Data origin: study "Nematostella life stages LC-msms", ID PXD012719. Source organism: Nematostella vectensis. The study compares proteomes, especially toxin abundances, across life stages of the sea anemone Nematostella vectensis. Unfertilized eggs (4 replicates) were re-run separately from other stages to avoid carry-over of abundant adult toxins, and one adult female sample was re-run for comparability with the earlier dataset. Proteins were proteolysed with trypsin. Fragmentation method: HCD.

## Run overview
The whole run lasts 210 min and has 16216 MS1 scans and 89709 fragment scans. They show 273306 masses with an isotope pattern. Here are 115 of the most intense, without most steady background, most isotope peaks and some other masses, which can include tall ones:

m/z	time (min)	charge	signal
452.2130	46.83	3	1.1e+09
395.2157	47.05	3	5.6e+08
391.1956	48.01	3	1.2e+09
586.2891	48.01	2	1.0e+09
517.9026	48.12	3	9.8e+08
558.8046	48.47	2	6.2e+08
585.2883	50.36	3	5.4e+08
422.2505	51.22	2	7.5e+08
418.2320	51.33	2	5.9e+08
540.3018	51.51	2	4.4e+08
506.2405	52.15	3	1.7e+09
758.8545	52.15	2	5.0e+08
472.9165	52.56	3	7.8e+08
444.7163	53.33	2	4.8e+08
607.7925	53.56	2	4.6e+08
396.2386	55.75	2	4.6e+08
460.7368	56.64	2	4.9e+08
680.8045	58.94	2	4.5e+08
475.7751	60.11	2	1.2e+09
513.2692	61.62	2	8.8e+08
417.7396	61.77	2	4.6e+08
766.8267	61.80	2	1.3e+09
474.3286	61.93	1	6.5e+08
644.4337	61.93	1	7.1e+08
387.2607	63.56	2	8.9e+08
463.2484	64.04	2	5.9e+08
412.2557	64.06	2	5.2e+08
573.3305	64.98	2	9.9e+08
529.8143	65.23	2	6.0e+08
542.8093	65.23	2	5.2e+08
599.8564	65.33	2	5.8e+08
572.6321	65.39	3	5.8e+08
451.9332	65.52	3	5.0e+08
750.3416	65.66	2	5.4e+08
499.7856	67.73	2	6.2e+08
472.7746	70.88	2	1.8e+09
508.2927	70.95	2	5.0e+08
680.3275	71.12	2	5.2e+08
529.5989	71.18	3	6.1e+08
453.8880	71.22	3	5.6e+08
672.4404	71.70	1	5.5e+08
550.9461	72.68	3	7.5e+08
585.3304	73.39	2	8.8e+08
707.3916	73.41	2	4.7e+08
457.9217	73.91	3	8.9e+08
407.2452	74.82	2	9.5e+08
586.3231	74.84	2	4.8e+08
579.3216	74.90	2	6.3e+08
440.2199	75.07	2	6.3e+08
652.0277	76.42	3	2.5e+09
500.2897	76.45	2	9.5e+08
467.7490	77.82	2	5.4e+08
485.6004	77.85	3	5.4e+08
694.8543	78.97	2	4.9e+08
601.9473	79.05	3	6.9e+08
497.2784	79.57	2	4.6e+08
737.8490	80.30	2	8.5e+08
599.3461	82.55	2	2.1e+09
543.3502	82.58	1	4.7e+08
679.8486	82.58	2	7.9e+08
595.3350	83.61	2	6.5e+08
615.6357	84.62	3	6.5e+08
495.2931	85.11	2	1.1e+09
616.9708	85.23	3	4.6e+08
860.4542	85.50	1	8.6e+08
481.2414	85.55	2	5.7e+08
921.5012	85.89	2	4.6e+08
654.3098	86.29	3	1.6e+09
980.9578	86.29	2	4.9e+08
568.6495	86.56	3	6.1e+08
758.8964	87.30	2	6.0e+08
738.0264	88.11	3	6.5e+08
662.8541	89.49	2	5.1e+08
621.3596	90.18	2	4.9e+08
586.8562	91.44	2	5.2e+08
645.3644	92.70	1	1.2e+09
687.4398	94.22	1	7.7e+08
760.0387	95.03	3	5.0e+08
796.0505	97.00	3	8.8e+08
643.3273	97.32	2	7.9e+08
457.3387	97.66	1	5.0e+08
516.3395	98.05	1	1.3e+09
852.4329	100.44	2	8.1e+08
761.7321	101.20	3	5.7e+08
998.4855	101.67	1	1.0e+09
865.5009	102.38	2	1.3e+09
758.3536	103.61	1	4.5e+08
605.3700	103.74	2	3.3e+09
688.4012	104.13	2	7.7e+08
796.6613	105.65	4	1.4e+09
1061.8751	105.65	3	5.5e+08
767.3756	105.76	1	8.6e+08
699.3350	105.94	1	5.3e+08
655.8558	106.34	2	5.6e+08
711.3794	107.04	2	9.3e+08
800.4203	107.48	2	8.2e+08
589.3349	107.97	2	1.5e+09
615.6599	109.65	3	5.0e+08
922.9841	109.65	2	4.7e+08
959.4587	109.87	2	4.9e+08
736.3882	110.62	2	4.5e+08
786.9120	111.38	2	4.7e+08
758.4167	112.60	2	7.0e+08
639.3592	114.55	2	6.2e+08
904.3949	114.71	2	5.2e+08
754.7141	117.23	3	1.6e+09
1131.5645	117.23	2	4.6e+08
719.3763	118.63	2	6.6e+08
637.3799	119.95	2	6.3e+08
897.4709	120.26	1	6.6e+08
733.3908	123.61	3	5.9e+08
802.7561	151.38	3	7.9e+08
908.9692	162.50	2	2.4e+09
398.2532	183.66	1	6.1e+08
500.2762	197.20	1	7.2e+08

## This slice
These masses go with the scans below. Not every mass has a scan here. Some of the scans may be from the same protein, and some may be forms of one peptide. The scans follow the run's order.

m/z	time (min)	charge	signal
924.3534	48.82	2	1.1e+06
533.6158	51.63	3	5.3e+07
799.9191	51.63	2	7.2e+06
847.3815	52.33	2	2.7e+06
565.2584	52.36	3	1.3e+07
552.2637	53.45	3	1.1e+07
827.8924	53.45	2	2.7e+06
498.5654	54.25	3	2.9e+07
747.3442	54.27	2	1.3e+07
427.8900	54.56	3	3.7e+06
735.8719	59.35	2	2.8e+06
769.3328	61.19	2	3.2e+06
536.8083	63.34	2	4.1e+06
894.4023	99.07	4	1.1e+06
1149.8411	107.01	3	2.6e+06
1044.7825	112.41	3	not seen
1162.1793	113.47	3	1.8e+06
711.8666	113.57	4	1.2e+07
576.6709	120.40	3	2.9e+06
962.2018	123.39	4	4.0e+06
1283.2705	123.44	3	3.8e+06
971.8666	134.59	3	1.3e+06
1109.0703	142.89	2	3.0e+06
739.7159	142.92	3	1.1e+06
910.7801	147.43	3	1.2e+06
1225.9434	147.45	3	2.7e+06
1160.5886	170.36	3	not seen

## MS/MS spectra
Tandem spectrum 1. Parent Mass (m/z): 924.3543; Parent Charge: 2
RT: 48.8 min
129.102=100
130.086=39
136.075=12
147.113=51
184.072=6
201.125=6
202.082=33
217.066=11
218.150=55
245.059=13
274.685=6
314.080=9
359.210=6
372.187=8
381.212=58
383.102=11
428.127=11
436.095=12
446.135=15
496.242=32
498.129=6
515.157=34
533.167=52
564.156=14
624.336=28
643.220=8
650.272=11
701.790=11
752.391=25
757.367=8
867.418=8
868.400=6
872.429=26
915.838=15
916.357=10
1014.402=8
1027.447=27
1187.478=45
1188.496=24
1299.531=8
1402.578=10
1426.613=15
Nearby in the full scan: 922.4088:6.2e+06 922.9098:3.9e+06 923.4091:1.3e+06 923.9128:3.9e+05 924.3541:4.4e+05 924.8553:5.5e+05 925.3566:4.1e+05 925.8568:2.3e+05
Peak assignments:
129.102,y1-H2O+
130.086,y1-NH3+
136.075,imm. Y
147.113,y1+
184.072,int. SN-H2O
201.125,y2-NH3+
202.082,int. SN
217.066,a2+
218.150,y2+
245.059,b2+
314.080,b3-H2O+
372.187,int. DQK
381.212,y3+
428.127,b4-H2O+
436.095,int. C(+57.02)C(+57.02)D
446.135,b4+
496.242,y4+
515.157,b5-H2O+
533.167,b5+
564.156,int. QC(+57.02)C(+57.02)D
624.336,y5+
643.220,b6-H2O+
701.790,y11++
752.391,y6+
867.418,y7+
915.838,p-NH3++
1027.447,y8+
1187.478,y9+
1402.578,y11+
Putative peptide: C(+39.99)TSNSQC(+57.02)C(+57.02)DQKDYAK
Estimated confidence: moderate
Alternatives: none
Protein: Toxin NvePTx1 (v1g239401, A7RMN1), if the peptide is right

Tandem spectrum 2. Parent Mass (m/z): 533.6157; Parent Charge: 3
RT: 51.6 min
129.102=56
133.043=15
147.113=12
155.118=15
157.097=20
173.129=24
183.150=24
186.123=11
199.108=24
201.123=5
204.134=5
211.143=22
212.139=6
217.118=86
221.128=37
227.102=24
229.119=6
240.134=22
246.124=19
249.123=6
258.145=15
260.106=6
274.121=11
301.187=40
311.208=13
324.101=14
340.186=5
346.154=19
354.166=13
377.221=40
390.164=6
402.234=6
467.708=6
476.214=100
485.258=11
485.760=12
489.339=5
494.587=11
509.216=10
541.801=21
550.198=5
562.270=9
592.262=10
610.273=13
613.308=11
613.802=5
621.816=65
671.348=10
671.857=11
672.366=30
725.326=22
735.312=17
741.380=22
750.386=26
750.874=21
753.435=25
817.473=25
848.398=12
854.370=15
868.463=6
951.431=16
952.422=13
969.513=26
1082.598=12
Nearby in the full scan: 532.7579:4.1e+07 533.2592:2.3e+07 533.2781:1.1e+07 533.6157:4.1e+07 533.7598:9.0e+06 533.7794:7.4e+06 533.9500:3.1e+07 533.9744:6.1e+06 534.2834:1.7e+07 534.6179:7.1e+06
Peak assignments:
129.102,a2+
133.043,imm. C(cam)
147.113,y1+
157.097,b2+
186.123,y2-H2O+
204.134,y2+
240.134,b3-H2O+
258.145,b3+
301.187,y3+
377.221,y7++
485.258,y9++
485.760,y9++ iso1
541.801,y10++
613.308,y11-NH3++
621.816,y11++
671.348,y12++
741.380,y14-H2O++
750.386,y14++
753.435,y7+
868.463,y8+
969.513,y9+
1082.598,y10+
Putative peptide: VGTVC(+57.02)LTDQRPAPGK
Estimated confidence: very high
Alternatives: none
Protein: Peptidase S1 domain-containing protein (NEMVEDRAFT_v1g25219, A7RW61)

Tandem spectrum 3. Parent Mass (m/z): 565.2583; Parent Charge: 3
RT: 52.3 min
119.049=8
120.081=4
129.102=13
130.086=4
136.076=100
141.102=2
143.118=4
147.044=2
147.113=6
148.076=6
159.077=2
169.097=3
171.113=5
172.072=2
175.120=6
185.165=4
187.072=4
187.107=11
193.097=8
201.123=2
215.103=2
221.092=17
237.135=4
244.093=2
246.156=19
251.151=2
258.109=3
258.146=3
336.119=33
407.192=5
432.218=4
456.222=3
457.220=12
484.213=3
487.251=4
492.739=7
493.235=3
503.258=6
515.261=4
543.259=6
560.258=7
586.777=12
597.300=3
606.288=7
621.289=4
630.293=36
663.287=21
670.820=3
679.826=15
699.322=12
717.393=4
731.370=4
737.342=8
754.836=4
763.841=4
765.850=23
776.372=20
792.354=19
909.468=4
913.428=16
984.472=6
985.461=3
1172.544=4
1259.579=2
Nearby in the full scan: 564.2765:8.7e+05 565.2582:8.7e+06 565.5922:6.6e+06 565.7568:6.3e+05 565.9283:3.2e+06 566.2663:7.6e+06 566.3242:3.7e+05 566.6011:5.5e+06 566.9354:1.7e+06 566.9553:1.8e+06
Peak assignments:
136.076,imm. Y
159.077,int. GE-CO
169.097,int. VS-H2O
175.120,y1+
187.072,int. GE
187.107,int. VS
193.097,a2+
215.103,int. DV
221.092,b2+
246.156,y2+
251.151,int. HL
258.109,int. AGE
336.119,b3+
432.218,y4+
457.220,y8++
492.739,y9++
503.258,y5+
543.259,y10++
586.777,y11++
621.289,y12-H2O++
630.293,y12++
663.287,y6+
670.820,y13-H2O++
679.826,y13++
737.342,y14++
765.850,y15++
776.372,y7+
913.428,y8+
984.472,y9+
1172.544,y11+
1259.579,y12+
Putative peptide: YGDVSSTAHLC(+57.02)AGEAR
Estimated confidence: very high
Alternatives: none
Protein: Peptidase S1 domain-containing protein (NEMVEDRAFT_v1g25219, A7RW61)

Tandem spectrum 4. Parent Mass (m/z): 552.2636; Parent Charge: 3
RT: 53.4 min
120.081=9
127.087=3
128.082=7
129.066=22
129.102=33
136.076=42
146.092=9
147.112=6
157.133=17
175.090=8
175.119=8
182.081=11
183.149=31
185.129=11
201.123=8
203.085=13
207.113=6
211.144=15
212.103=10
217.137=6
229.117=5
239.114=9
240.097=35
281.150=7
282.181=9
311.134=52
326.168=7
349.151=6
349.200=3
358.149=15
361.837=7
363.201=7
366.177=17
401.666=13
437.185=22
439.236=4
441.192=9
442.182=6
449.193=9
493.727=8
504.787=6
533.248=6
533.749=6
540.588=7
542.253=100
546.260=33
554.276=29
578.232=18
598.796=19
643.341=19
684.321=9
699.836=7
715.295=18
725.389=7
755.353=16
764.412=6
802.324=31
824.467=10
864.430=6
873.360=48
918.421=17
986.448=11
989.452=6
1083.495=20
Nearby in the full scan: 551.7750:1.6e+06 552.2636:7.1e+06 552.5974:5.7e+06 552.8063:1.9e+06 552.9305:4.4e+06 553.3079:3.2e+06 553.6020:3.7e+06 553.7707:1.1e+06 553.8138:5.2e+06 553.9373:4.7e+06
Peak assignments:
157.133,int. IA-CO
175.090,int. AM-CO
175.119,y1+
183.149,int. LP-CO
185.129,int. IA
203.085,int. AM
211.144,int. LP
239.114,b2-H2O+
240.097,b2-NH3+
282.181,int. PIA
311.134,b3-NH3+
358.149,y5++
401.666,y6++
437.185,y7++
441.192,b4-H2O+
449.193,y3+
493.727,y8++
533.248,y9-H2O++
533.749,y9-H2O++ iso1
542.253,y9++
546.260,p-H2O+++
554.276,b5-H2O+
578.232,y4+
598.796,y10++
699.836,y12++
715.295,y5+
755.353,y13-NH3++
764.412,b7-H2O+
802.324,y6+
873.360,y7+
986.448,y8+
1083.495,y9+
Putative peptide: QQAMLPIASHENC(+57.02)R
Estimated confidence: very high
Alternatives: none
Protein: Peptidase S1 domain-containing protein (NEMVEDRAFT_v1g25219, A7RW61)

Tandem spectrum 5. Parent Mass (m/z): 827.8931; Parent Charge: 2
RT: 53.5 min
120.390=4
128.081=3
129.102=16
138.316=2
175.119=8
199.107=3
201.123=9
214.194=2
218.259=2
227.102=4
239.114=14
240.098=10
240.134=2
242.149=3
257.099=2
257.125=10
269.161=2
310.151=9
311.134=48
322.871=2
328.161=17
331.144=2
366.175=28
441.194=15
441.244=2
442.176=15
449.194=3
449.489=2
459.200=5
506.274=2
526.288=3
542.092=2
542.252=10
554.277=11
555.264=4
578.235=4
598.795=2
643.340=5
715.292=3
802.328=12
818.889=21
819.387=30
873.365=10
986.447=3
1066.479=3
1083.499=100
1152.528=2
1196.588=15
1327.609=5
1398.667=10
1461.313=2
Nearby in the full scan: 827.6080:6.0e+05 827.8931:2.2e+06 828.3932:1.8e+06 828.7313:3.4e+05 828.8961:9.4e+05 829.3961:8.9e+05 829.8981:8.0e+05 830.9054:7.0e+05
Same neutral mass as scan 4, in a different charge state and at about the same time. Shared peaks include scan 4's y4+, y5+, y6+, y7+, y8+, y9+, y9++ and y10++.
Peak assignments:
175.119,y1+
239.114,b2-H2O+
240.098,b2-NH3+
257.125,b2+
310.151,b3-H2O+
311.134,b3-NH3+
328.161,b3+
331.144,int. QAM
441.194,b4-H2O+
442.176,b4-NH3+
449.194,y3+
459.200,b4+
506.274,int. PIASH
542.252,y9++
554.277,b5-H2O+
555.264,b5-NH3+
578.235,y4+
598.795,y10++
715.292,y5+
802.328,y6+
818.889,p-H2O++
819.387,p-NH3++
873.365,y7+
986.447,y8+
1066.479,y9-NH3+
1083.499,y9+
1196.588,y10+
1327.609,y11+
1398.667,y12+
Putative peptide: QQAMLPIASHENC(+57.02)R
Estimated confidence: very high
Alternatives: none
Protein: Peptidase S1 domain-containing protein (NEMVEDRAFT_v1g25219, A7RW61)

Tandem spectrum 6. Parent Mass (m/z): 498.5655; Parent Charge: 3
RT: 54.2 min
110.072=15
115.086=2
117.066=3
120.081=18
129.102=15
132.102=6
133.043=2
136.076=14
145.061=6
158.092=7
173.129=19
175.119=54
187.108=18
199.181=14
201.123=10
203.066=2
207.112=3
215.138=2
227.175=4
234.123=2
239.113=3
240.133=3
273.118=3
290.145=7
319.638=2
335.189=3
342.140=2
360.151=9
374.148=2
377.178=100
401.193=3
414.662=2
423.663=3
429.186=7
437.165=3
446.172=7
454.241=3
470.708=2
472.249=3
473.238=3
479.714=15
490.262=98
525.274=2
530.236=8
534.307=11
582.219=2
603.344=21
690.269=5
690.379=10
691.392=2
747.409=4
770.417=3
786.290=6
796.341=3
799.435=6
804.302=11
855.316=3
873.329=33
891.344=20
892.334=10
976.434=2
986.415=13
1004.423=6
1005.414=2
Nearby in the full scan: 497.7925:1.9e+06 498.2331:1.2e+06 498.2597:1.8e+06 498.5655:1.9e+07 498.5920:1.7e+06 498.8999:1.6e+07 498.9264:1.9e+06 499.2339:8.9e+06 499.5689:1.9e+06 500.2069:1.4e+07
Peak assignments:
110.072,imm. H
117.066,a2+
120.081,imm. F
133.043,imm. C(cam)
145.061,b2+
158.092,y1-NH3+
173.129,int. SL-CO
175.119,y1+
199.181,int. LI-CO
201.123,int. SL
203.066,int. SD
227.175,int. LI
239.113,int. HT
273.118,y2-NH3+
290.145,y2+
360.151,y3-NH3+
374.148,b7++
377.178,y3+
401.193,a4+
429.186,b4+
437.165,b9-H2O++
446.172,b9++
472.249,y4-H2O+
473.238,y4-NH3+
490.262,y4+
530.236,b5+
603.344,y5+
690.269,b6+
690.379,y6+
786.290,b8-H2O+
804.302,b8+
873.329,b9-H2O+
891.344,b9+
976.434,a10+
986.415,b10-H2O+
1004.423,b10+
Putative peptide: SGFHTC(+57.02)GGSLISDR
Estimated confidence: very high
Alternatives: none
Protein: Peptidase S1 domain-containing protein (NEMVEDRAFT_v1g25219, A7RW61)

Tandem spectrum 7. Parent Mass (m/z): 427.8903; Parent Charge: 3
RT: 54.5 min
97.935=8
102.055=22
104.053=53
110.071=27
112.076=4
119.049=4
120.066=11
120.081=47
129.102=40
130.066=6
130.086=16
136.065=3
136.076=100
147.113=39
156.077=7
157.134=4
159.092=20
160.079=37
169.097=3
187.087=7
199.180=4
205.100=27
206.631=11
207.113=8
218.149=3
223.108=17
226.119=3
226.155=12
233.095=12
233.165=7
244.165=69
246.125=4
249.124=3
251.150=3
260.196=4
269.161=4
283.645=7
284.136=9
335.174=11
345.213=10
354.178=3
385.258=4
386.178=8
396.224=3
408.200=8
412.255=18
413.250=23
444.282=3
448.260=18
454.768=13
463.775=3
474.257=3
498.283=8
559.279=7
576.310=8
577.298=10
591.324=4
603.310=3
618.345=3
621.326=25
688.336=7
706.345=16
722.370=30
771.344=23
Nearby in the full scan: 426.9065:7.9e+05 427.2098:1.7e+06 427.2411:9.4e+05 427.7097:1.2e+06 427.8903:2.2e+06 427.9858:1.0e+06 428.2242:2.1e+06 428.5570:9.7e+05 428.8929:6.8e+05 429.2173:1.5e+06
Peak assignments:
102.055,imm. E
104.053,imm. M
129.102,y1-H2O+
130.086,y1-NH3+
136.076,imm. Y
147.113,y1+
335.174,y3+
385.258,a4+
396.224,b4-NH3+
413.250,b4+
448.260,y4+
559.279,b5-NH3+
576.310,b5+
577.298,y5+
688.336,b6-NH3+
706.345,y6+
Putative peptide: KVNAYEELGMK
Estimated confidence: very high
Alternatives: none
Protein: Chromo domain-containing protein (NEMVEDRAFT_v1g158808, A7RHT1)

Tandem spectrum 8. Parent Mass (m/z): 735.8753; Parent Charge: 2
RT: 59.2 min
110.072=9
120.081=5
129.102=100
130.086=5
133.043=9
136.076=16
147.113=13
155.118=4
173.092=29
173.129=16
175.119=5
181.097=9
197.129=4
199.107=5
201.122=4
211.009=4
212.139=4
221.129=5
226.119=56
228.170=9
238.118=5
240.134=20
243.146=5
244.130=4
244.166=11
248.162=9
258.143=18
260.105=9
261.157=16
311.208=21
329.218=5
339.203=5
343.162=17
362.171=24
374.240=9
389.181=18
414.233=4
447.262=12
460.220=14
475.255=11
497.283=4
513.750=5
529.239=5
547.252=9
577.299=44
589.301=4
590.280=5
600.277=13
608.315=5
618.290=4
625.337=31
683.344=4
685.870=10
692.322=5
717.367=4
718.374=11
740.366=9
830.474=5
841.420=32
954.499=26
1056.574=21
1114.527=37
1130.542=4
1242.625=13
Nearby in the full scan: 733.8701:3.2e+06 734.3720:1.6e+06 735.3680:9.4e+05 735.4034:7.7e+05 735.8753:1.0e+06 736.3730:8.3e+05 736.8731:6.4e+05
Against scan 2, the neutral mass is about 128.09 Da lighter. Shared peaks include that scan's b3+. Shifted by that mass: that scan's y3+ to 173.092 (y2+ here), y7+ to 625.337 (y6+ here), y8+ to 740.366 (y7+ here), y9+ to 841.420 (y8+ here), y10+ to 954.499 (y9+ here).
Peak assignments:
129.102,a2+
133.043,imm. C(cam)
173.092,y2+
173.129,int. TV-CO
201.122,int. TV
226.119,y3-H2O+
240.134,b3-H2O+
244.130,y3+
258.143,b3+
260.105,int. VC(+57.02)
339.203,b4-H2O+
362.171,y7-NH3++
497.283,y5+
608.315,y6-NH3+
625.337,y6+
740.366,y7+
841.420,y8+
954.499,y9+
1114.527,y10+
1130.542,b10+
Putative peptide: VGTVC(+57.02)LTDQRPAPG
Estimated confidence: very high
Alternatives: none
Protein: Peptidase S1 domain-containing protein (NEMVEDRAFT_v1g25219, A7RW61)

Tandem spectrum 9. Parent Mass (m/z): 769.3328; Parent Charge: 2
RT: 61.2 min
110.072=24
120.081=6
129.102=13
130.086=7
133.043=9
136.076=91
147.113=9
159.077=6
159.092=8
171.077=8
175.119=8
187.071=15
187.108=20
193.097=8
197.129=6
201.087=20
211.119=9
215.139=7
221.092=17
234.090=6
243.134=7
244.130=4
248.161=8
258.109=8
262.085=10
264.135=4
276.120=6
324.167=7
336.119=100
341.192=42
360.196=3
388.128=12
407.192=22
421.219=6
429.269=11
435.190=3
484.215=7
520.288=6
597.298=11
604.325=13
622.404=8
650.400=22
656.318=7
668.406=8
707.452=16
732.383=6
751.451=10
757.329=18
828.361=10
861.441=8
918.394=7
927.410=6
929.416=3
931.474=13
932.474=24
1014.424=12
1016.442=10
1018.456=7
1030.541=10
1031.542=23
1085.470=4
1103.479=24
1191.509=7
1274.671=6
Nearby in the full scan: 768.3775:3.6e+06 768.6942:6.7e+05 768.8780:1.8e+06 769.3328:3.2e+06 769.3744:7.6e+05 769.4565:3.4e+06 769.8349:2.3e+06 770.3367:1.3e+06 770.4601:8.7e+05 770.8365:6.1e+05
Compared with scan 3, this peptide measures about 156.10 Da lighter. The peaks in common include scan 3's b2+ and b3+. Moved by the same mass: scan 3's y4+ to 276.120 (y3+ here), y8+ to 757.329 (y7+ here), y9+ to 828.361 (y8+ here), y11+ to 1016.442 (y10+ here), y12+ to 1103.479 (y11+ here).
Peak assignments:
110.072,imm. H
133.043,imm. C(cam)
136.076,imm. Y
159.077,int. GE-CO
187.071,int. GE
187.108,int. VS
193.097,a2+
201.087,y2-H2O+
221.092,b2+
258.109,y3-H2O+
276.120,y3+
336.119,b3+
407.192,a4+
435.190,b4+
757.329,y7+
828.361,y8+
918.394,b9+
929.416,y9+
1016.442,y10+
1085.470,y11-H2O+
1103.479,y11+
1191.509,b11+
Putative peptide: YGDVSSTAHLC(+57.02)AGEA
Estimated confidence: very high
Alternatives: none
Protein: Peptidase S1 domain-containing protein (NEMVEDRAFT_v1g25219, A7RW61)

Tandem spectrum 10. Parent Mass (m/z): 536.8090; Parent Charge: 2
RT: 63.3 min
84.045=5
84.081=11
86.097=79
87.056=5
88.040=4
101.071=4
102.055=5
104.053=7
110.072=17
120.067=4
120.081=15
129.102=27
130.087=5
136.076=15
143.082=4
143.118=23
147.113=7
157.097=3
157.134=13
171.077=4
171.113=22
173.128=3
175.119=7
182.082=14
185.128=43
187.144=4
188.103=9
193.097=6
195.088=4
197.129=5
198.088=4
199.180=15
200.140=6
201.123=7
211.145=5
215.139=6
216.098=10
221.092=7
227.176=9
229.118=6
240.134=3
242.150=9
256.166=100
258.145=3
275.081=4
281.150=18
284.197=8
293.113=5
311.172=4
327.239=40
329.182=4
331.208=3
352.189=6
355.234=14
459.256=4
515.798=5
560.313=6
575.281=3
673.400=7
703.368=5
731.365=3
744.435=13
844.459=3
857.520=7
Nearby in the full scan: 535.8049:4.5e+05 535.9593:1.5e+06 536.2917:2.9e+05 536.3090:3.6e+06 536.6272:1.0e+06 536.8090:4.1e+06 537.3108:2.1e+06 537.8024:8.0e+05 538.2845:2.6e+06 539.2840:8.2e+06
Peak assignments:
86.097,imm. L/I
87.056,a1+
175.119,y1+
188.103,a2+
198.088,b2-H2O+
216.098,b2+
311.172,b3-H2O+
329.182,b3+
560.313,y5+
673.400,y6+
744.435,y7+
857.520,y8+
Putative peptide: NTLALNVTAR
Estimated confidence: very high
Alternatives: none
Protein: Lipoxygenase domain-containing protein (NEMVEDRAFT_v1g145353, A7T4A3)

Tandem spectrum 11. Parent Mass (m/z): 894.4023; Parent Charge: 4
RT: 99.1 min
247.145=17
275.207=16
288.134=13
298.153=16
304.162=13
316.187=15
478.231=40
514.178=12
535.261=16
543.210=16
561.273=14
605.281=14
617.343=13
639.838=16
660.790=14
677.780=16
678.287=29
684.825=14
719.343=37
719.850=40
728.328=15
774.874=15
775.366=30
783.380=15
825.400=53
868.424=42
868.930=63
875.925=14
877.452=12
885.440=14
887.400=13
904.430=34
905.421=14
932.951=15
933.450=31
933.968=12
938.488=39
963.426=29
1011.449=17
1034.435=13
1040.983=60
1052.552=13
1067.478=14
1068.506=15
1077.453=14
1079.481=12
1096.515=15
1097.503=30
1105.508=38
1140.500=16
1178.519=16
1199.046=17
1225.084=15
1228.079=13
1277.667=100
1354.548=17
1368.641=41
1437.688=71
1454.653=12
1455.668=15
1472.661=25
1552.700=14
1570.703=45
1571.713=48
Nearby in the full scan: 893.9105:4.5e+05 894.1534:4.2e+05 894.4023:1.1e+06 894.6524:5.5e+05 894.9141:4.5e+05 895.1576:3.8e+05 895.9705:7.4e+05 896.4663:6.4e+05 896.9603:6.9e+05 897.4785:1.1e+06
Peak assignments:
275.207,y2+
298.153,b2-NH3+
535.261,b4+
719.343,y11++
719.850,y11++ iso1
774.874,y12-NH3++
783.380,y12++
825.400,y6+
868.424,y14++
868.930,y14++ iso1
932.951,y15++
933.450,y15++ iso1
938.488,y7+
963.426,b8+
1040.983,y17++
1077.453,b9+
1096.515,y18-H2O++
1105.508,y18++
1178.519,b10+
1277.667,y10+
1437.688,y11+
Putative peptide: WKGYPDSENTWESEEGLQC(+57.02)PELIEEYEKK with an M+1 precursor
Estimated confidence: high
Alternatives: WKGYPDSEN(+0.98)TWESEEGLQC(+57.02)PELIEEYEKK [very low]
The extra dalton could be deamidation or an isotope peak.
Protein: Chromo domain-containing protein (NEMVEDRAFT_v1g158808, A7RHT1)

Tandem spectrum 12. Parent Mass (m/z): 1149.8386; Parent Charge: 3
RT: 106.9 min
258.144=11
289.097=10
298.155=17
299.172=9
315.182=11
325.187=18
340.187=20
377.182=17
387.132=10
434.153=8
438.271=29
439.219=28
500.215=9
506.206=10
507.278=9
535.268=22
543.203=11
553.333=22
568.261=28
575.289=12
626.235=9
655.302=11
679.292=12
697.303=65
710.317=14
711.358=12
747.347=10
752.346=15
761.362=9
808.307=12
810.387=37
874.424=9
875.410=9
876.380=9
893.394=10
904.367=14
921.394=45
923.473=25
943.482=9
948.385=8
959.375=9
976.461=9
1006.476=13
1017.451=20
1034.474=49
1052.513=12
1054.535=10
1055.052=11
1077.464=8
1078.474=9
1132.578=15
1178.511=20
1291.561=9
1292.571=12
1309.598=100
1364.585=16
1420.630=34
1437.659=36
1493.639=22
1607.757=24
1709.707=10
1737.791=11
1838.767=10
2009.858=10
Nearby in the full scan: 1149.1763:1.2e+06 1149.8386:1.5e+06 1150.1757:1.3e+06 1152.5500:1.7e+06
Peak assignments:
258.144,y2-H2O+
289.097,int. QC(+57.02)
298.155,b2-NH3+
299.172,int. GLQ
315.182,b2+
340.187,int. PEL
387.132,int. C(+57.02)PE
439.219,y3+
500.215,int. C(+57.02)PEL
535.268,b4+
543.203,int. PDSEN
568.261,y4+
575.289,y9++
655.302,y10++
679.292,y5-H2O+
697.303,y5+
711.358,int. PELIEE
747.347,b6+
810.387,y6+
923.473,y7+
948.385,b16++
1052.513,y8+
1077.464,b9+
1078.474,b9+ iso1
1178.511,b10+
1292.571,y10-NH3+
1309.598,y10+
1364.585,b11+
1420.630,y11-NH3+
1437.659,y11+
1493.639,b12+
1607.757,y13+
1709.707,b14+
Putative peptide: WKGYPDSENTWESEEGLQC(+57.02)PELIEEYEK with an M+2 precursor
Estimated confidence: very high
Alternatives: none
Protein: Chromo domain-containing protein (NEMVEDRAFT_v1g158808, A7RHT1)

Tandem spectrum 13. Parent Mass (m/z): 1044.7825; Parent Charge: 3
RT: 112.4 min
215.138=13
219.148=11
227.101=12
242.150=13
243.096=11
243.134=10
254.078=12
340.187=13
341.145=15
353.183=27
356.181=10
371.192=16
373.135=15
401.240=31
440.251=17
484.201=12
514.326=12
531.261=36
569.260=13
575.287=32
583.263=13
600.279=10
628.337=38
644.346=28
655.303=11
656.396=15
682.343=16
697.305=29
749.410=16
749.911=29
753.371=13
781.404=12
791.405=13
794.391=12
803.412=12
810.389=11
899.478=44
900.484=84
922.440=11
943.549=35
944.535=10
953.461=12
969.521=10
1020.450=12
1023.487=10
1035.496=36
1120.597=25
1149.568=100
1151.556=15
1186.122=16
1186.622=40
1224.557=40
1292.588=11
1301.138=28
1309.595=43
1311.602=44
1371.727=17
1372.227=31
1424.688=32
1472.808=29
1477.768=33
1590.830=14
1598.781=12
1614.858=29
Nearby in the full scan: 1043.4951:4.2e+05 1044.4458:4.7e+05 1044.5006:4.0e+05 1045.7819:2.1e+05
Peak assignments:
575.287,y9++
655.303,y10++
697.305,y5+
810.389,y6+
1035.496,y8-NH3+
1149.568,y9+
1309.595,y10+
Putative peptide: GYPDSENTWESEEGLQC(+57.02)PELIEEYEK with an M+1 precursor
Estimated confidence: low
Alternatives: none
Protein: Chromo domain-containing protein (NEMVEDRAFT_v1g158808, A7RHT1), if the peptide is right

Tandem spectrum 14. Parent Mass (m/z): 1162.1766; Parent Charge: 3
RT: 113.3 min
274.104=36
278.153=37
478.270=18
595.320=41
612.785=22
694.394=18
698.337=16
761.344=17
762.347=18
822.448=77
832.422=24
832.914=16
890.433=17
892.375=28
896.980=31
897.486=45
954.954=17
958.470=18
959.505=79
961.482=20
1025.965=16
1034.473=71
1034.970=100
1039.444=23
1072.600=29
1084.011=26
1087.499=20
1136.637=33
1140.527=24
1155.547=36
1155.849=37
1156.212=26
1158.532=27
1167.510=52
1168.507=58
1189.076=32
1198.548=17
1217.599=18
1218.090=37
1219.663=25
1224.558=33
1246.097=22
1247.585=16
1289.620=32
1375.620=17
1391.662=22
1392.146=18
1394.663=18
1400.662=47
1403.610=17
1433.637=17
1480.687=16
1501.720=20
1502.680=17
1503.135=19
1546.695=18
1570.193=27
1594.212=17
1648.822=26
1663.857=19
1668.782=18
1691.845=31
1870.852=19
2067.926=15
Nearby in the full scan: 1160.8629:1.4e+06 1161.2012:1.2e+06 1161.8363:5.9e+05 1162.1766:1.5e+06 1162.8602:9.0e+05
Peak assignments:
274.104,b3+
595.320,y5+
694.394,y6+
822.448,y8+
832.422,y15++
959.505,y9+
1025.965,y18-NH3++
1034.473,y18++
1034.970,y18++ iso1
1072.600,y10+
1084.011,y19++
1155.849,p-H2O+++
1189.076,y21++
1217.599,y22++
1218.090,y22++ iso1
1219.663,y11+
1246.097,y23++
1289.620,y24++
1375.620,y26++
1570.193,y30++
1663.857,y15+
2067.926,y18+
Putative peptide: SDAAGGC(+57.02)N(+0.98)GDSGGPLVC(+57.02)EDNGSWFLHGAVSYGLR with an M+1 precursor
Estimated confidence: low
Alternatives: SDAAGGC(+57.02)NGDSGGPLVC(+57.02)EDNGSWFLHGAVSYGLR with an M+2 precursor [very low]
The extra dalton could be deamidation or an isotope peak.
Protein: Peptidase S1 domain-containing protein (NEMVEDRAFT_v1g25219, A7RW61)

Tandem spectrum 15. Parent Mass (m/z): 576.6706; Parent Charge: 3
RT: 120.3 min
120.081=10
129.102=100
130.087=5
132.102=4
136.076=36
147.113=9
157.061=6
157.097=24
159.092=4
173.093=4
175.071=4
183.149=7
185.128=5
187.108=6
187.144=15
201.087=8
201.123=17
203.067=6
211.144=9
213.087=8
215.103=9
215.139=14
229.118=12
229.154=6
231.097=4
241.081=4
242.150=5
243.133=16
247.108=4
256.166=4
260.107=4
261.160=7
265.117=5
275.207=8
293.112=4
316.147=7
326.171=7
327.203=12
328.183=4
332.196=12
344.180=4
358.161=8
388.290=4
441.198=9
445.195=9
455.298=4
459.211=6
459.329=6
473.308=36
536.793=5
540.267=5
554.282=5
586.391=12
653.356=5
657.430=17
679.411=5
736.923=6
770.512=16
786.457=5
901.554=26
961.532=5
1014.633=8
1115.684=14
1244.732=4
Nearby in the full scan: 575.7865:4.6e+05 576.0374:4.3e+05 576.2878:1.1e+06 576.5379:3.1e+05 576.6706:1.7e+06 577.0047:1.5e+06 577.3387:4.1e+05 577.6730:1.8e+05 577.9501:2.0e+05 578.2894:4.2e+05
Peak assignments:
129.102,a2+
130.087,y1-NH3+
147.113,y1+
157.097,b2+
183.149,int. LP-CO
185.128,int. LA
187.108,int. VD-CO
187.144,int. TI-CO
201.123,int. DL-CO
211.144,int. LP
213.087,int. ET-H2O
215.103,int. VD
215.139,int. TI
229.118,int. DL
231.097,int. ET
243.133,int. LE
256.166,b3+
275.207,y2+
326.171,int. LET-H2O
327.203,int. PTK
344.180,int. LET
358.161,int. DLE
455.298,y4-H2O+
459.211,int. DLET
473.308,y4+
586.391,y5+
657.430,y6+
679.411,y12++
736.923,y13++
770.512,y7+
786.457,y14++
901.554,y8+
1014.633,y9+
1115.684,y10+
1244.732,y11+
Putative peptide: GVVDLETIMLALPTKK
Estimated confidence: very high
Alternatives: none
Protein: Lipoxygenase domain-containing protein (NEMVEDRAFT_v1g145353, A7T4A3)

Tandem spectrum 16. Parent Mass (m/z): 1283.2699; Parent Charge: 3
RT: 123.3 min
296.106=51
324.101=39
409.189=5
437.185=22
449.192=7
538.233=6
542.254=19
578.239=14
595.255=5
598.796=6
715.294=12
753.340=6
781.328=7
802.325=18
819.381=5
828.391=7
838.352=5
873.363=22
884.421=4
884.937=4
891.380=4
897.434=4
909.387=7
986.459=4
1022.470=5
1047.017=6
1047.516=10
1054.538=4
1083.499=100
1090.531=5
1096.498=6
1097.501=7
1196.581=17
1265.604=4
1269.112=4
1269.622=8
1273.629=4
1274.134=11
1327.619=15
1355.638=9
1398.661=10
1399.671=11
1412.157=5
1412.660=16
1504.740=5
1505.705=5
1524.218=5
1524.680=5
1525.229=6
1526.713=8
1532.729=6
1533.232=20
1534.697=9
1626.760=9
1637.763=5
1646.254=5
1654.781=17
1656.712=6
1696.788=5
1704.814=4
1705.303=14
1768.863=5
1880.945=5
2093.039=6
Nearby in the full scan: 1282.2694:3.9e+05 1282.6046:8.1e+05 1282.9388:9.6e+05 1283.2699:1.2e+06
Peak assignments:
296.106,a2+
324.101,b2+
409.189,a3+
437.185,b3+
449.192,y3+
538.233,b4+
542.254,y9++
578.239,y4+
595.255,b5+
598.796,y10++
715.294,y5+
753.340,a6+
781.328,b6+
802.325,y6+
819.381,y14-NH3++
838.352,b7+
873.363,y7+
891.380,b8-H2O+
909.387,b8+
986.459,y8+
1022.470,b9+
1047.017,y18++
1047.516,y18++ iso1
1083.499,y9+
1090.531,y19++
1196.581,y10+
1269.112,y22++
1269.622,y22++ iso1
1327.619,y11+
1398.661,y12+
1399.671,y12+ iso1
1412.660,y25++
1524.218,y28-H2O++
1526.713,y13+
1533.232,y28++
1637.763,y14-NH3+
1646.254,y30-NH3++
1654.781,y14+
1696.788,y31-NH3++
1705.303,y31++
1880.945,y16+
2093.039,y18+
Putative peptide: C(+57.02)YITGWGAIN(+0.98)GDTQQSPDILQQAMLPIASHENC(+57.02)R with an M+2 precursor
Estimated confidence: low
Alternatives: C(+57.02)YITGWGAINGDTQQSPDILQQAMLPIASHENC(+57.02)R with an M+3 precursor [very low]; C(+57.02)YITGWGAINGDTQQ(+0.98)SPDILQQAMLPIASHENC(+57.02)R with an M+2 precursor [very low]; C(+57.02)YITGWGAINGDTQ(+0.98)QSPDILQQAMLPIASHENC(+57.02)R with an M+2 precursor [very low]
The extra dalton could be deamidation or an isotope peak.
Protein: Peptidase S1 domain-containing protein (NEMVEDRAFT_v1g25219, A7RW61)

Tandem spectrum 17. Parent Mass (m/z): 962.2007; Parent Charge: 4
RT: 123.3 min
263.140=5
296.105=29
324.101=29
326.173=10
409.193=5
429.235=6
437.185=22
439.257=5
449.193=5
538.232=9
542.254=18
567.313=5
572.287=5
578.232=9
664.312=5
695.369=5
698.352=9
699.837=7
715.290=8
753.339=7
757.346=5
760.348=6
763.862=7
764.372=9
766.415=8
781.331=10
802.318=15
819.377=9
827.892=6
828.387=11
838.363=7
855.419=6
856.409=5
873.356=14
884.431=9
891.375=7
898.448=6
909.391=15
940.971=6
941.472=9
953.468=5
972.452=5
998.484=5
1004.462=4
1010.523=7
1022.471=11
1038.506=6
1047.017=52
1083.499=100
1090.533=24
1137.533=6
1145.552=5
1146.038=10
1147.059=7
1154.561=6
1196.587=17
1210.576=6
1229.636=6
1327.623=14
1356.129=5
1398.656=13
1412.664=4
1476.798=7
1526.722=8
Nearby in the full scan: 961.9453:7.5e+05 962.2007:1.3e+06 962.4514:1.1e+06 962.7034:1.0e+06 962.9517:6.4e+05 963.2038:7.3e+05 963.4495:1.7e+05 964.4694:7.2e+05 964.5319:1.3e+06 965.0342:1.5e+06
Peak assignments:
296.105,a2+
324.101,b2+
326.173,int. PDI
409.193,a3+
437.185,b3+
439.257,int. PDIL
449.193,y3+
538.232,b4+
542.254,y9++
567.313,int. PDILQ
578.232,y4+
664.312,y11++
695.369,int. PDILQQ
698.352,y18+++
699.837,y12++
715.290,y5+
753.339,a6+
763.862,y13++
781.331,b6+
802.318,y6+
819.377,y14-NH3++
827.892,y14++
828.387,y14++ iso1
838.363,b7+
873.356,y7+
884.431,y15++
891.375,b8-H2O+
909.391,b8+
940.971,y16++
941.472,y16++ iso1
998.484,y17++
1004.462,b9-H2O+
1022.471,b9+
1038.506,y18-NH3++
1047.017,y18++
1083.499,y9+
1090.533,y19++
1145.552,y20-H2O++
1146.038,y20-NH3++
1154.561,y20++
1196.587,y10+
1327.623,y11+
1398.656,y12+
1412.664,y25++
1526.722,y13+
Putative peptide: C(+57.02)YITGWGAIN(+0.98)GDTQQSPDILQQAMLPIASHENC(+57.02)R
Estimated confidence: low
Alternatives: C(+57.02)YITGWGAINGDTQQSPDILQQAMLPIASHENC(+57.02)R with an M+1 precursor [low]
The extra dalton could be deamidation or an isotope peak.
Protein: Peptidase S1 domain-containing protein (NEMVEDRAFT_v1g25219, A7RW61)

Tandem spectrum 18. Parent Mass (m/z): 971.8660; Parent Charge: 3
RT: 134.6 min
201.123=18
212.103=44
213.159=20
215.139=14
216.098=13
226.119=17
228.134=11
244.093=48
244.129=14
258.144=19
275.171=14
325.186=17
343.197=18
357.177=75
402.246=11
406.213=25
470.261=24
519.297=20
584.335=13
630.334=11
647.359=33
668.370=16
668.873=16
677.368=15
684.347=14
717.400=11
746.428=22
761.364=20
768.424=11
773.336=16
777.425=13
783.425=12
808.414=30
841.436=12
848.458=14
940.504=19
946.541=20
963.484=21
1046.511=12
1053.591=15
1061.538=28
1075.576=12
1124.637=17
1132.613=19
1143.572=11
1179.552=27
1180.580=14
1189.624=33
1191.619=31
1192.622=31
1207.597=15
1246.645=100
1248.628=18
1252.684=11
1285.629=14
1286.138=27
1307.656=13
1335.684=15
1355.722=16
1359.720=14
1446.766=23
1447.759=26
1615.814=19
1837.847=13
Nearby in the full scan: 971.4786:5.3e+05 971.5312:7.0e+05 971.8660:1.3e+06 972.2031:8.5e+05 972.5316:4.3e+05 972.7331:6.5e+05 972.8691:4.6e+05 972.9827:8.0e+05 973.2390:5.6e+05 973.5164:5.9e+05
Peak assignments:
201.123,int. LS
213.159,int. LV
215.139,int. TL
216.098,a2+
228.134,int. VQ
244.093,b2+
244.129,int. KD
258.144,y2-NH3+
275.171,y2+
325.186,int. QTL-H2O
343.197,int. QTL
357.177,b3+
406.213,y3+
470.261,b4+
519.297,y4+
630.334,y5-NH3+
647.359,y5+
668.370,b13-H2O++
668.873,b13-H2O++ iso1
677.368,b13++
746.428,y6+
768.424,b15-H2O++
777.425,b15++
940.504,b9+
946.541,y8+
1053.591,b10+
1075.576,y9+
1124.637,b11+
1132.613,y10+
1189.624,y11+
1246.645,y12+
1252.684,b12+
1359.720,y13+
1446.766,y14+
1447.759,y14+ iso1
Putative peptide: NELIGKDGILAQTLSIGGGESLVQLMQK with an M+1 precursor
Estimated confidence: very high
Alternatives: none
Protein: Lipoxygenase domain-containing protein (NEMVEDRAFT_v1g145353, A7T4A3)

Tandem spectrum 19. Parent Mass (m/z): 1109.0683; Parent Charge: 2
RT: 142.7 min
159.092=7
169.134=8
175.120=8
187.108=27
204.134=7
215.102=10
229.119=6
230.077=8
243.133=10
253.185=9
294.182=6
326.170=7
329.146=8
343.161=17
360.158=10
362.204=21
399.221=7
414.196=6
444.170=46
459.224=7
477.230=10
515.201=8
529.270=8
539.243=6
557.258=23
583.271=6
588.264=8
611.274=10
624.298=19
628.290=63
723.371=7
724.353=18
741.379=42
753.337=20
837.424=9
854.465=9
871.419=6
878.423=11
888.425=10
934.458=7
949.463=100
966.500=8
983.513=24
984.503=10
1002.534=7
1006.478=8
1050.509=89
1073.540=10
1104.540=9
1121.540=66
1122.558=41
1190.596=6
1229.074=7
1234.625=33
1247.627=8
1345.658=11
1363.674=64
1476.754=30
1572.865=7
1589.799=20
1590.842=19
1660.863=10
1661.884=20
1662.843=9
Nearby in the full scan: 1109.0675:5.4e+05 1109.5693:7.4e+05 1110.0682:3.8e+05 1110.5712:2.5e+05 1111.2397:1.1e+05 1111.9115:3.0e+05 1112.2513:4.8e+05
Peak assignments:
187.108,a2+
204.134,y2+
215.102,b2+
229.119,int. DI
230.077,int. ND
243.133,int. IE
326.170,int. PVE
329.146,b3+
343.161,int. NDI
362.204,y4+
414.196,int. NDIA
444.170,b4+
459.224,y5-H2O+
477.230,y5+
539.243,b5-H2O+
557.258,b5+
588.264,int. PVEFD
611.274,b6-NH3+
624.298,y6+
628.290,b6+
723.371,b7-H2O+
724.353,b7-NH3+
741.379,b7+
753.337,y7+
837.424,b8-NH3+
854.465,b8+
949.463,y9+
983.513,b9+
1050.509,y10+
1104.540,y11-NH3+
1121.540,y11+
1234.625,y12+
1345.658,y13-H2O+
1363.674,y13+
1476.754,y14+
1660.863,y16+
Putative peptide: DVNDIALIELATPVEFDSAGK
Estimated confidence: very high
Alternatives: none
Protein: a variant or close relative of Peptidase S1 domain-containing protein (NEMVEDRAFT_v1g25219, A7RW61)

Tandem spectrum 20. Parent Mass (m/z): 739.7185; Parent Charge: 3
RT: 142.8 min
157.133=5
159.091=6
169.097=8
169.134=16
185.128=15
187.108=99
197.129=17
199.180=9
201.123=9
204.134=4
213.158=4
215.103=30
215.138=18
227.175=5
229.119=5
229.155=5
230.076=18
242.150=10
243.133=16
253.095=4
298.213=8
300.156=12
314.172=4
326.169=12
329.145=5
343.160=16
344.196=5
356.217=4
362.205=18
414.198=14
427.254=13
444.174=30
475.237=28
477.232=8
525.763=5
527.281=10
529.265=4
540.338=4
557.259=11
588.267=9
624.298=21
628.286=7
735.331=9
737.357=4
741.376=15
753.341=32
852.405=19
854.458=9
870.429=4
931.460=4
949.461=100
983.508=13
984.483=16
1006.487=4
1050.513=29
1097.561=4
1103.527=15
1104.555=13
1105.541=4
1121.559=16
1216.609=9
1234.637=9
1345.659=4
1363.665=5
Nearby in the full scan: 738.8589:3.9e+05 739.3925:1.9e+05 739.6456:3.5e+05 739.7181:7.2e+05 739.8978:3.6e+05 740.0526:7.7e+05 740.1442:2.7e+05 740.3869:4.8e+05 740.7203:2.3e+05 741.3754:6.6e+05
Same neutral mass as scan 19, at another charge and at about the same time. Shared peaks include that scan's y5+, y6+, y7+, y9+, y10+, y11+, y12+ and y13+.
Peak assignments:
157.133,int. IA-CO
169.134,int. PV-CO
185.128,int. IA
187.108,a2+
197.129,int. PV
199.180,int. LI-CO
201.123,int. DI-CO
204.134,y2+
215.103,b2+
215.138,int. IE-CO
227.175,int. LI
229.119,int. DI
230.076,int. ND
243.133,int. IE
298.213,int. IAL
300.156,int. DIA
314.172,int. ELA
326.169,int. PVE
329.145,b3+
343.160,int. NDI
344.196,y4-H2O+
356.217,int. LIE
362.205,y4+
414.198,int. NDIA
427.254,int. ALIE
444.174,b4+
475.237,y9++
477.232,y5+
525.763,y10++
529.265,a5+
557.259,b5+
588.267,int. PVEFD
624.298,y6+
628.286,b6+
735.331,y7-H2O+
741.376,b7+
753.341,y7+
852.405,y8+
854.458,b8+
931.460,y9-H2O+
949.461,y9+
983.508,b9+
1050.513,y10+
1103.527,y11-H2O+
1121.559,y11+
1216.609,y12-H2O+
1234.637,y12+
1345.659,y13-H2O+
1363.665,y13+
Putative peptide: DVNDIALIELATPVEFDSAGK
Estimated confidence: high
Alternatives: none
Protein: a variant or close relative of Peptidase S1 domain-containing protein (NEMVEDRAFT_v1g25219, A7RW61)

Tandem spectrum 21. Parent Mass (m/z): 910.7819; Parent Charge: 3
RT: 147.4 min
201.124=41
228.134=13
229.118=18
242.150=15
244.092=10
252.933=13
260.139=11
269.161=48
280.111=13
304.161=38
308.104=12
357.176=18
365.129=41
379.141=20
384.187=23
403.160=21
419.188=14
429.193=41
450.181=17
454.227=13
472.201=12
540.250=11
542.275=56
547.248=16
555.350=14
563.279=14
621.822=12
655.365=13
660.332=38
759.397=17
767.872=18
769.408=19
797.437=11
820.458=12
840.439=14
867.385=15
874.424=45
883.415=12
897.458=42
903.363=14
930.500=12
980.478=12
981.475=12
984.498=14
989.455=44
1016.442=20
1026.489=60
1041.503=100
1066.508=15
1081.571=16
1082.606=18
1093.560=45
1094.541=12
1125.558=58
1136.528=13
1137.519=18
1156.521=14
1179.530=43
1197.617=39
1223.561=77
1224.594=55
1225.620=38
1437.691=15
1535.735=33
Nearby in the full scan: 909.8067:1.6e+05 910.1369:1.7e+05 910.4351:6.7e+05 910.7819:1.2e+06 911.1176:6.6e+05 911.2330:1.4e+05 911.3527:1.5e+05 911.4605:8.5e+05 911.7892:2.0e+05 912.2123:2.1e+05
Peak assignments:
228.134,int. GLG
242.150,int. LGA
244.092,int. GAD
304.161,y2+
357.176,int. LQD
419.188,y3+
547.248,y4+
660.332,y5+
759.397,y6+
767.872,y13++
840.439,b8+
874.424,y7+
897.458,b9+
989.455,y8+
1066.508,b11-NH3+
1136.528,y9+
1223.561,y10+
1437.691,y12+
Putative peptide: EDAQLLGLGADIPTISFDDVLQDER
Estimated confidence: high
Alternatives: none
Protein: Gamma-butyrobetaine hydroxylase-like N-terminal domain-containing protein (NEMVEDRAFT_v1g170739, A7SHP3)

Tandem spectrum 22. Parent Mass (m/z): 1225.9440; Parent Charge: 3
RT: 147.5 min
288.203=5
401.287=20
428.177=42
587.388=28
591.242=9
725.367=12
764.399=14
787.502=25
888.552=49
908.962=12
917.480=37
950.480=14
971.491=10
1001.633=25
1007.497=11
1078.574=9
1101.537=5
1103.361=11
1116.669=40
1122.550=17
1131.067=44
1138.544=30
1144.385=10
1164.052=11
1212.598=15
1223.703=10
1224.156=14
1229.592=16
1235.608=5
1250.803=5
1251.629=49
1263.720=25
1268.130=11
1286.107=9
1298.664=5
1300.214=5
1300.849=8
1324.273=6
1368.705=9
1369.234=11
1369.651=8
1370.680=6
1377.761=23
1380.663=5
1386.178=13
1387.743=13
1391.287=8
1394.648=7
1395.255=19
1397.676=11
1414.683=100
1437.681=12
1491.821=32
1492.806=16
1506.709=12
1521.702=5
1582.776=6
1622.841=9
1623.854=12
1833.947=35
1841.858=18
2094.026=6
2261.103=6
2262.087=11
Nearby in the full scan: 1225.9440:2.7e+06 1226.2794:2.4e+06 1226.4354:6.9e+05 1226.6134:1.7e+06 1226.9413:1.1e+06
Peak assignments:
288.203,y2+
401.287,y3+
428.177,int. PASGD
587.388,y5+
764.399,b7+
908.962,y16-NH3++
917.480,y16++
950.480,b8+
1007.497,b9+
1122.550,y21-NH3++
1131.067,y21++
1138.544,b10+
1212.598,y22++
1251.629,b11+
1397.676,b12-NH3+
1414.683,b12+
1582.776,b14+
1833.947,y16+
1841.858,b17+
2261.103,y21+
Putative peptide: GILNHTQWGMLYPASGDPDMNSFDITLLSVLLR with an M+1 precursor
Estimated confidence: high
Alternatives: none
Protein: W2 domain-containing protein (NEMVEDRAFT_v1g218444, A7SW76)

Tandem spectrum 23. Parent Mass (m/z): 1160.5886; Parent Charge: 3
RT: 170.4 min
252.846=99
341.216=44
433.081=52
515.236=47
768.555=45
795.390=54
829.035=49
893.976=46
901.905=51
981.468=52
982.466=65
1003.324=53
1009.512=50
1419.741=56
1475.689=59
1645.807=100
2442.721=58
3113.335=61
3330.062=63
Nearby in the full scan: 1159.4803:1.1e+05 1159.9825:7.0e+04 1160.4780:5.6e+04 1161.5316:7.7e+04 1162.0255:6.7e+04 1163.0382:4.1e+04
Peak assignments: no ion series assigned
Putative peptide: not identified

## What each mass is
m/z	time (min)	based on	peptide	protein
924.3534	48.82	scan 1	C(+39.99)TSNSQC(+57.02)C(+57.02)DQKDYAK (uncertain)	v1g239401, if the peptide is right
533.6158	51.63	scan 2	VGTVC(+57.02)LTDQRPAPGK	Peptidase S1 domain-containing protein (A7RW61)
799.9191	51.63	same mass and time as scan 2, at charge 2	VGTVC(+57.02)LTDQRPAPGK	Peptidase S1 domain-containing protein (A7RW61)
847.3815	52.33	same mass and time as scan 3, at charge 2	YGDVSSTAHLC(+57.02)AGEAR	Peptidase S1 domain-containing protein (A7RW61)
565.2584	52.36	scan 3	YGDVSSTAHLC(+57.02)AGEAR	Peptidase S1 domain-containing protein (A7RW61)
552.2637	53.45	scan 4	QQAMLPIASHENC(+57.02)R	Peptidase S1 domain-containing protein (A7RW61)
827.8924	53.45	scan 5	QQAMLPIASHENC(+57.02)R	Peptidase S1 domain-containing protein (A7RW61)
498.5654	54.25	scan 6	SGFHTC(+57.02)GGSLISDR	Peptidase S1 domain-containing protein (A7RW61)
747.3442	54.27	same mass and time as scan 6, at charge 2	SGFHTC(+57.02)GGSLISDR	Peptidase S1 domain-containing protein (A7RW61)
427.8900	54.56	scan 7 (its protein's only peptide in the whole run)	KVNAYEELGMK	Chromo domain-containing protein (A7RHT1) (rests on one peptide)
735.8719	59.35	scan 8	VGTVC(+57.02)LTDQRPAPG	Peptidase S1 domain-containing protein (A7RW61)
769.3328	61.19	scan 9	YGDVSSTAHLC(+57.02)AGEA	Peptidase S1 domain-containing protein (A7RW61)
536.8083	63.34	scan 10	NTLALNVTAR	Lipoxygenase domain-containing protein (A7T4A3)
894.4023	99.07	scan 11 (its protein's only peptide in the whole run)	WKGYPDSENTWESEEGLQC(+57.02)PELIEEYEKK with an M+1 precursor	Chromo domain-containing protein (A7RHT1) (rests on one peptide)
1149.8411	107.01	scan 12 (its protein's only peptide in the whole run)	WKGYPDSENTWESEEGLQC(+57.02)PELIEEYEK with an M+2 precursor	Chromo domain-containing protein (A7RHT1) (rests on one peptide)
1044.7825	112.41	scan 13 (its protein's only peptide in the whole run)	GYPDSENTWESEEGLQC(+57.02)PELIEEYEK with an M+1 precursor (uncertain)	Chromo domain-containing protein (A7RHT1), if the peptide is right (rests on one peptide)
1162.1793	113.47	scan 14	SDAAGGC(+57.02)N(+0.98)GDSGGPLVC(+57.02)EDNGSWFLHGAVSYGLR with an M+1 precursor (uncertain)	Peptidase S1 domain-containing protein (A7RW61)
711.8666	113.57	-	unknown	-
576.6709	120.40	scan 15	GVVDLETIMLALPTKK	Lipoxygenase domain-containing protein (A7T4A3)
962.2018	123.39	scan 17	C(+57.02)YITGWGAIN(+0.98)GDTQQSPDILQQAMLPIASHENC(+57.02)R (uncertain)	Peptidase S1 domain-containing protein (A7RW61)
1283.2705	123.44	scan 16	C(+57.02)YITGWGAIN(+0.98)GDTQQSPDILQQAMLPIASHENC(+57.02)R with an M+2 precursor (uncertain)	Peptidase S1 domain-containing protein (A7RW61)
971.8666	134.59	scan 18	NELIGKDGILAQTLSIGGGESLVQLMQK with an M+1 precursor	Lipoxygenase domain-containing protein (A7T4A3)
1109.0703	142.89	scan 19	DVNDIALIELATPVEFDSAGK	a variant or close relative of Peptidase S1 domain-containing protein (A7RW61)
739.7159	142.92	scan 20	DVNDIALIELATPVEFDSAGK	a variant or close relative of Peptidase S1 domain-containing protein (A7RW61)
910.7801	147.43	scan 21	EDAQLLGLGADIPTISFDDVLQDER	Gamma-butyrobetaine hydroxylase-like N-terminal domain-containing protein (A7SHP3)
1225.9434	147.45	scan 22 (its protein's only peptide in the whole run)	GILNHTQWGMLYPASGDPDMNSFDITLLSVLLR with an M+1 precursor	W2 domain-containing protein (A7SW76) (rests on one peptide)
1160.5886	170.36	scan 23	unknown	-

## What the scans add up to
- Scans 2, 3, 4, 5, 6, 8, 9, 14, 16, 17, 19 and 20: 9 peptides of Peptidase S1 domain-containing protein (NEMVEDRAFT_v1g25219, A7RW61) or of its close relatives.
- Scans 7, 11 and 12: 3 peptides of Chromo domain-containing protein (NEMVEDRAFT_v1g158808, A7RHT1). These scans cover residues 49-77 and 113-123 of its 206 residues. Scan 13 may belong here too.
- Scans 10, 15 and 18: 3 peptides of Lipoxygenase domain-containing protein (NEMVEDRAFT_v1g145353, A7T4A3). These scans cover residues 179-216 and 361-376 of its 454 residues.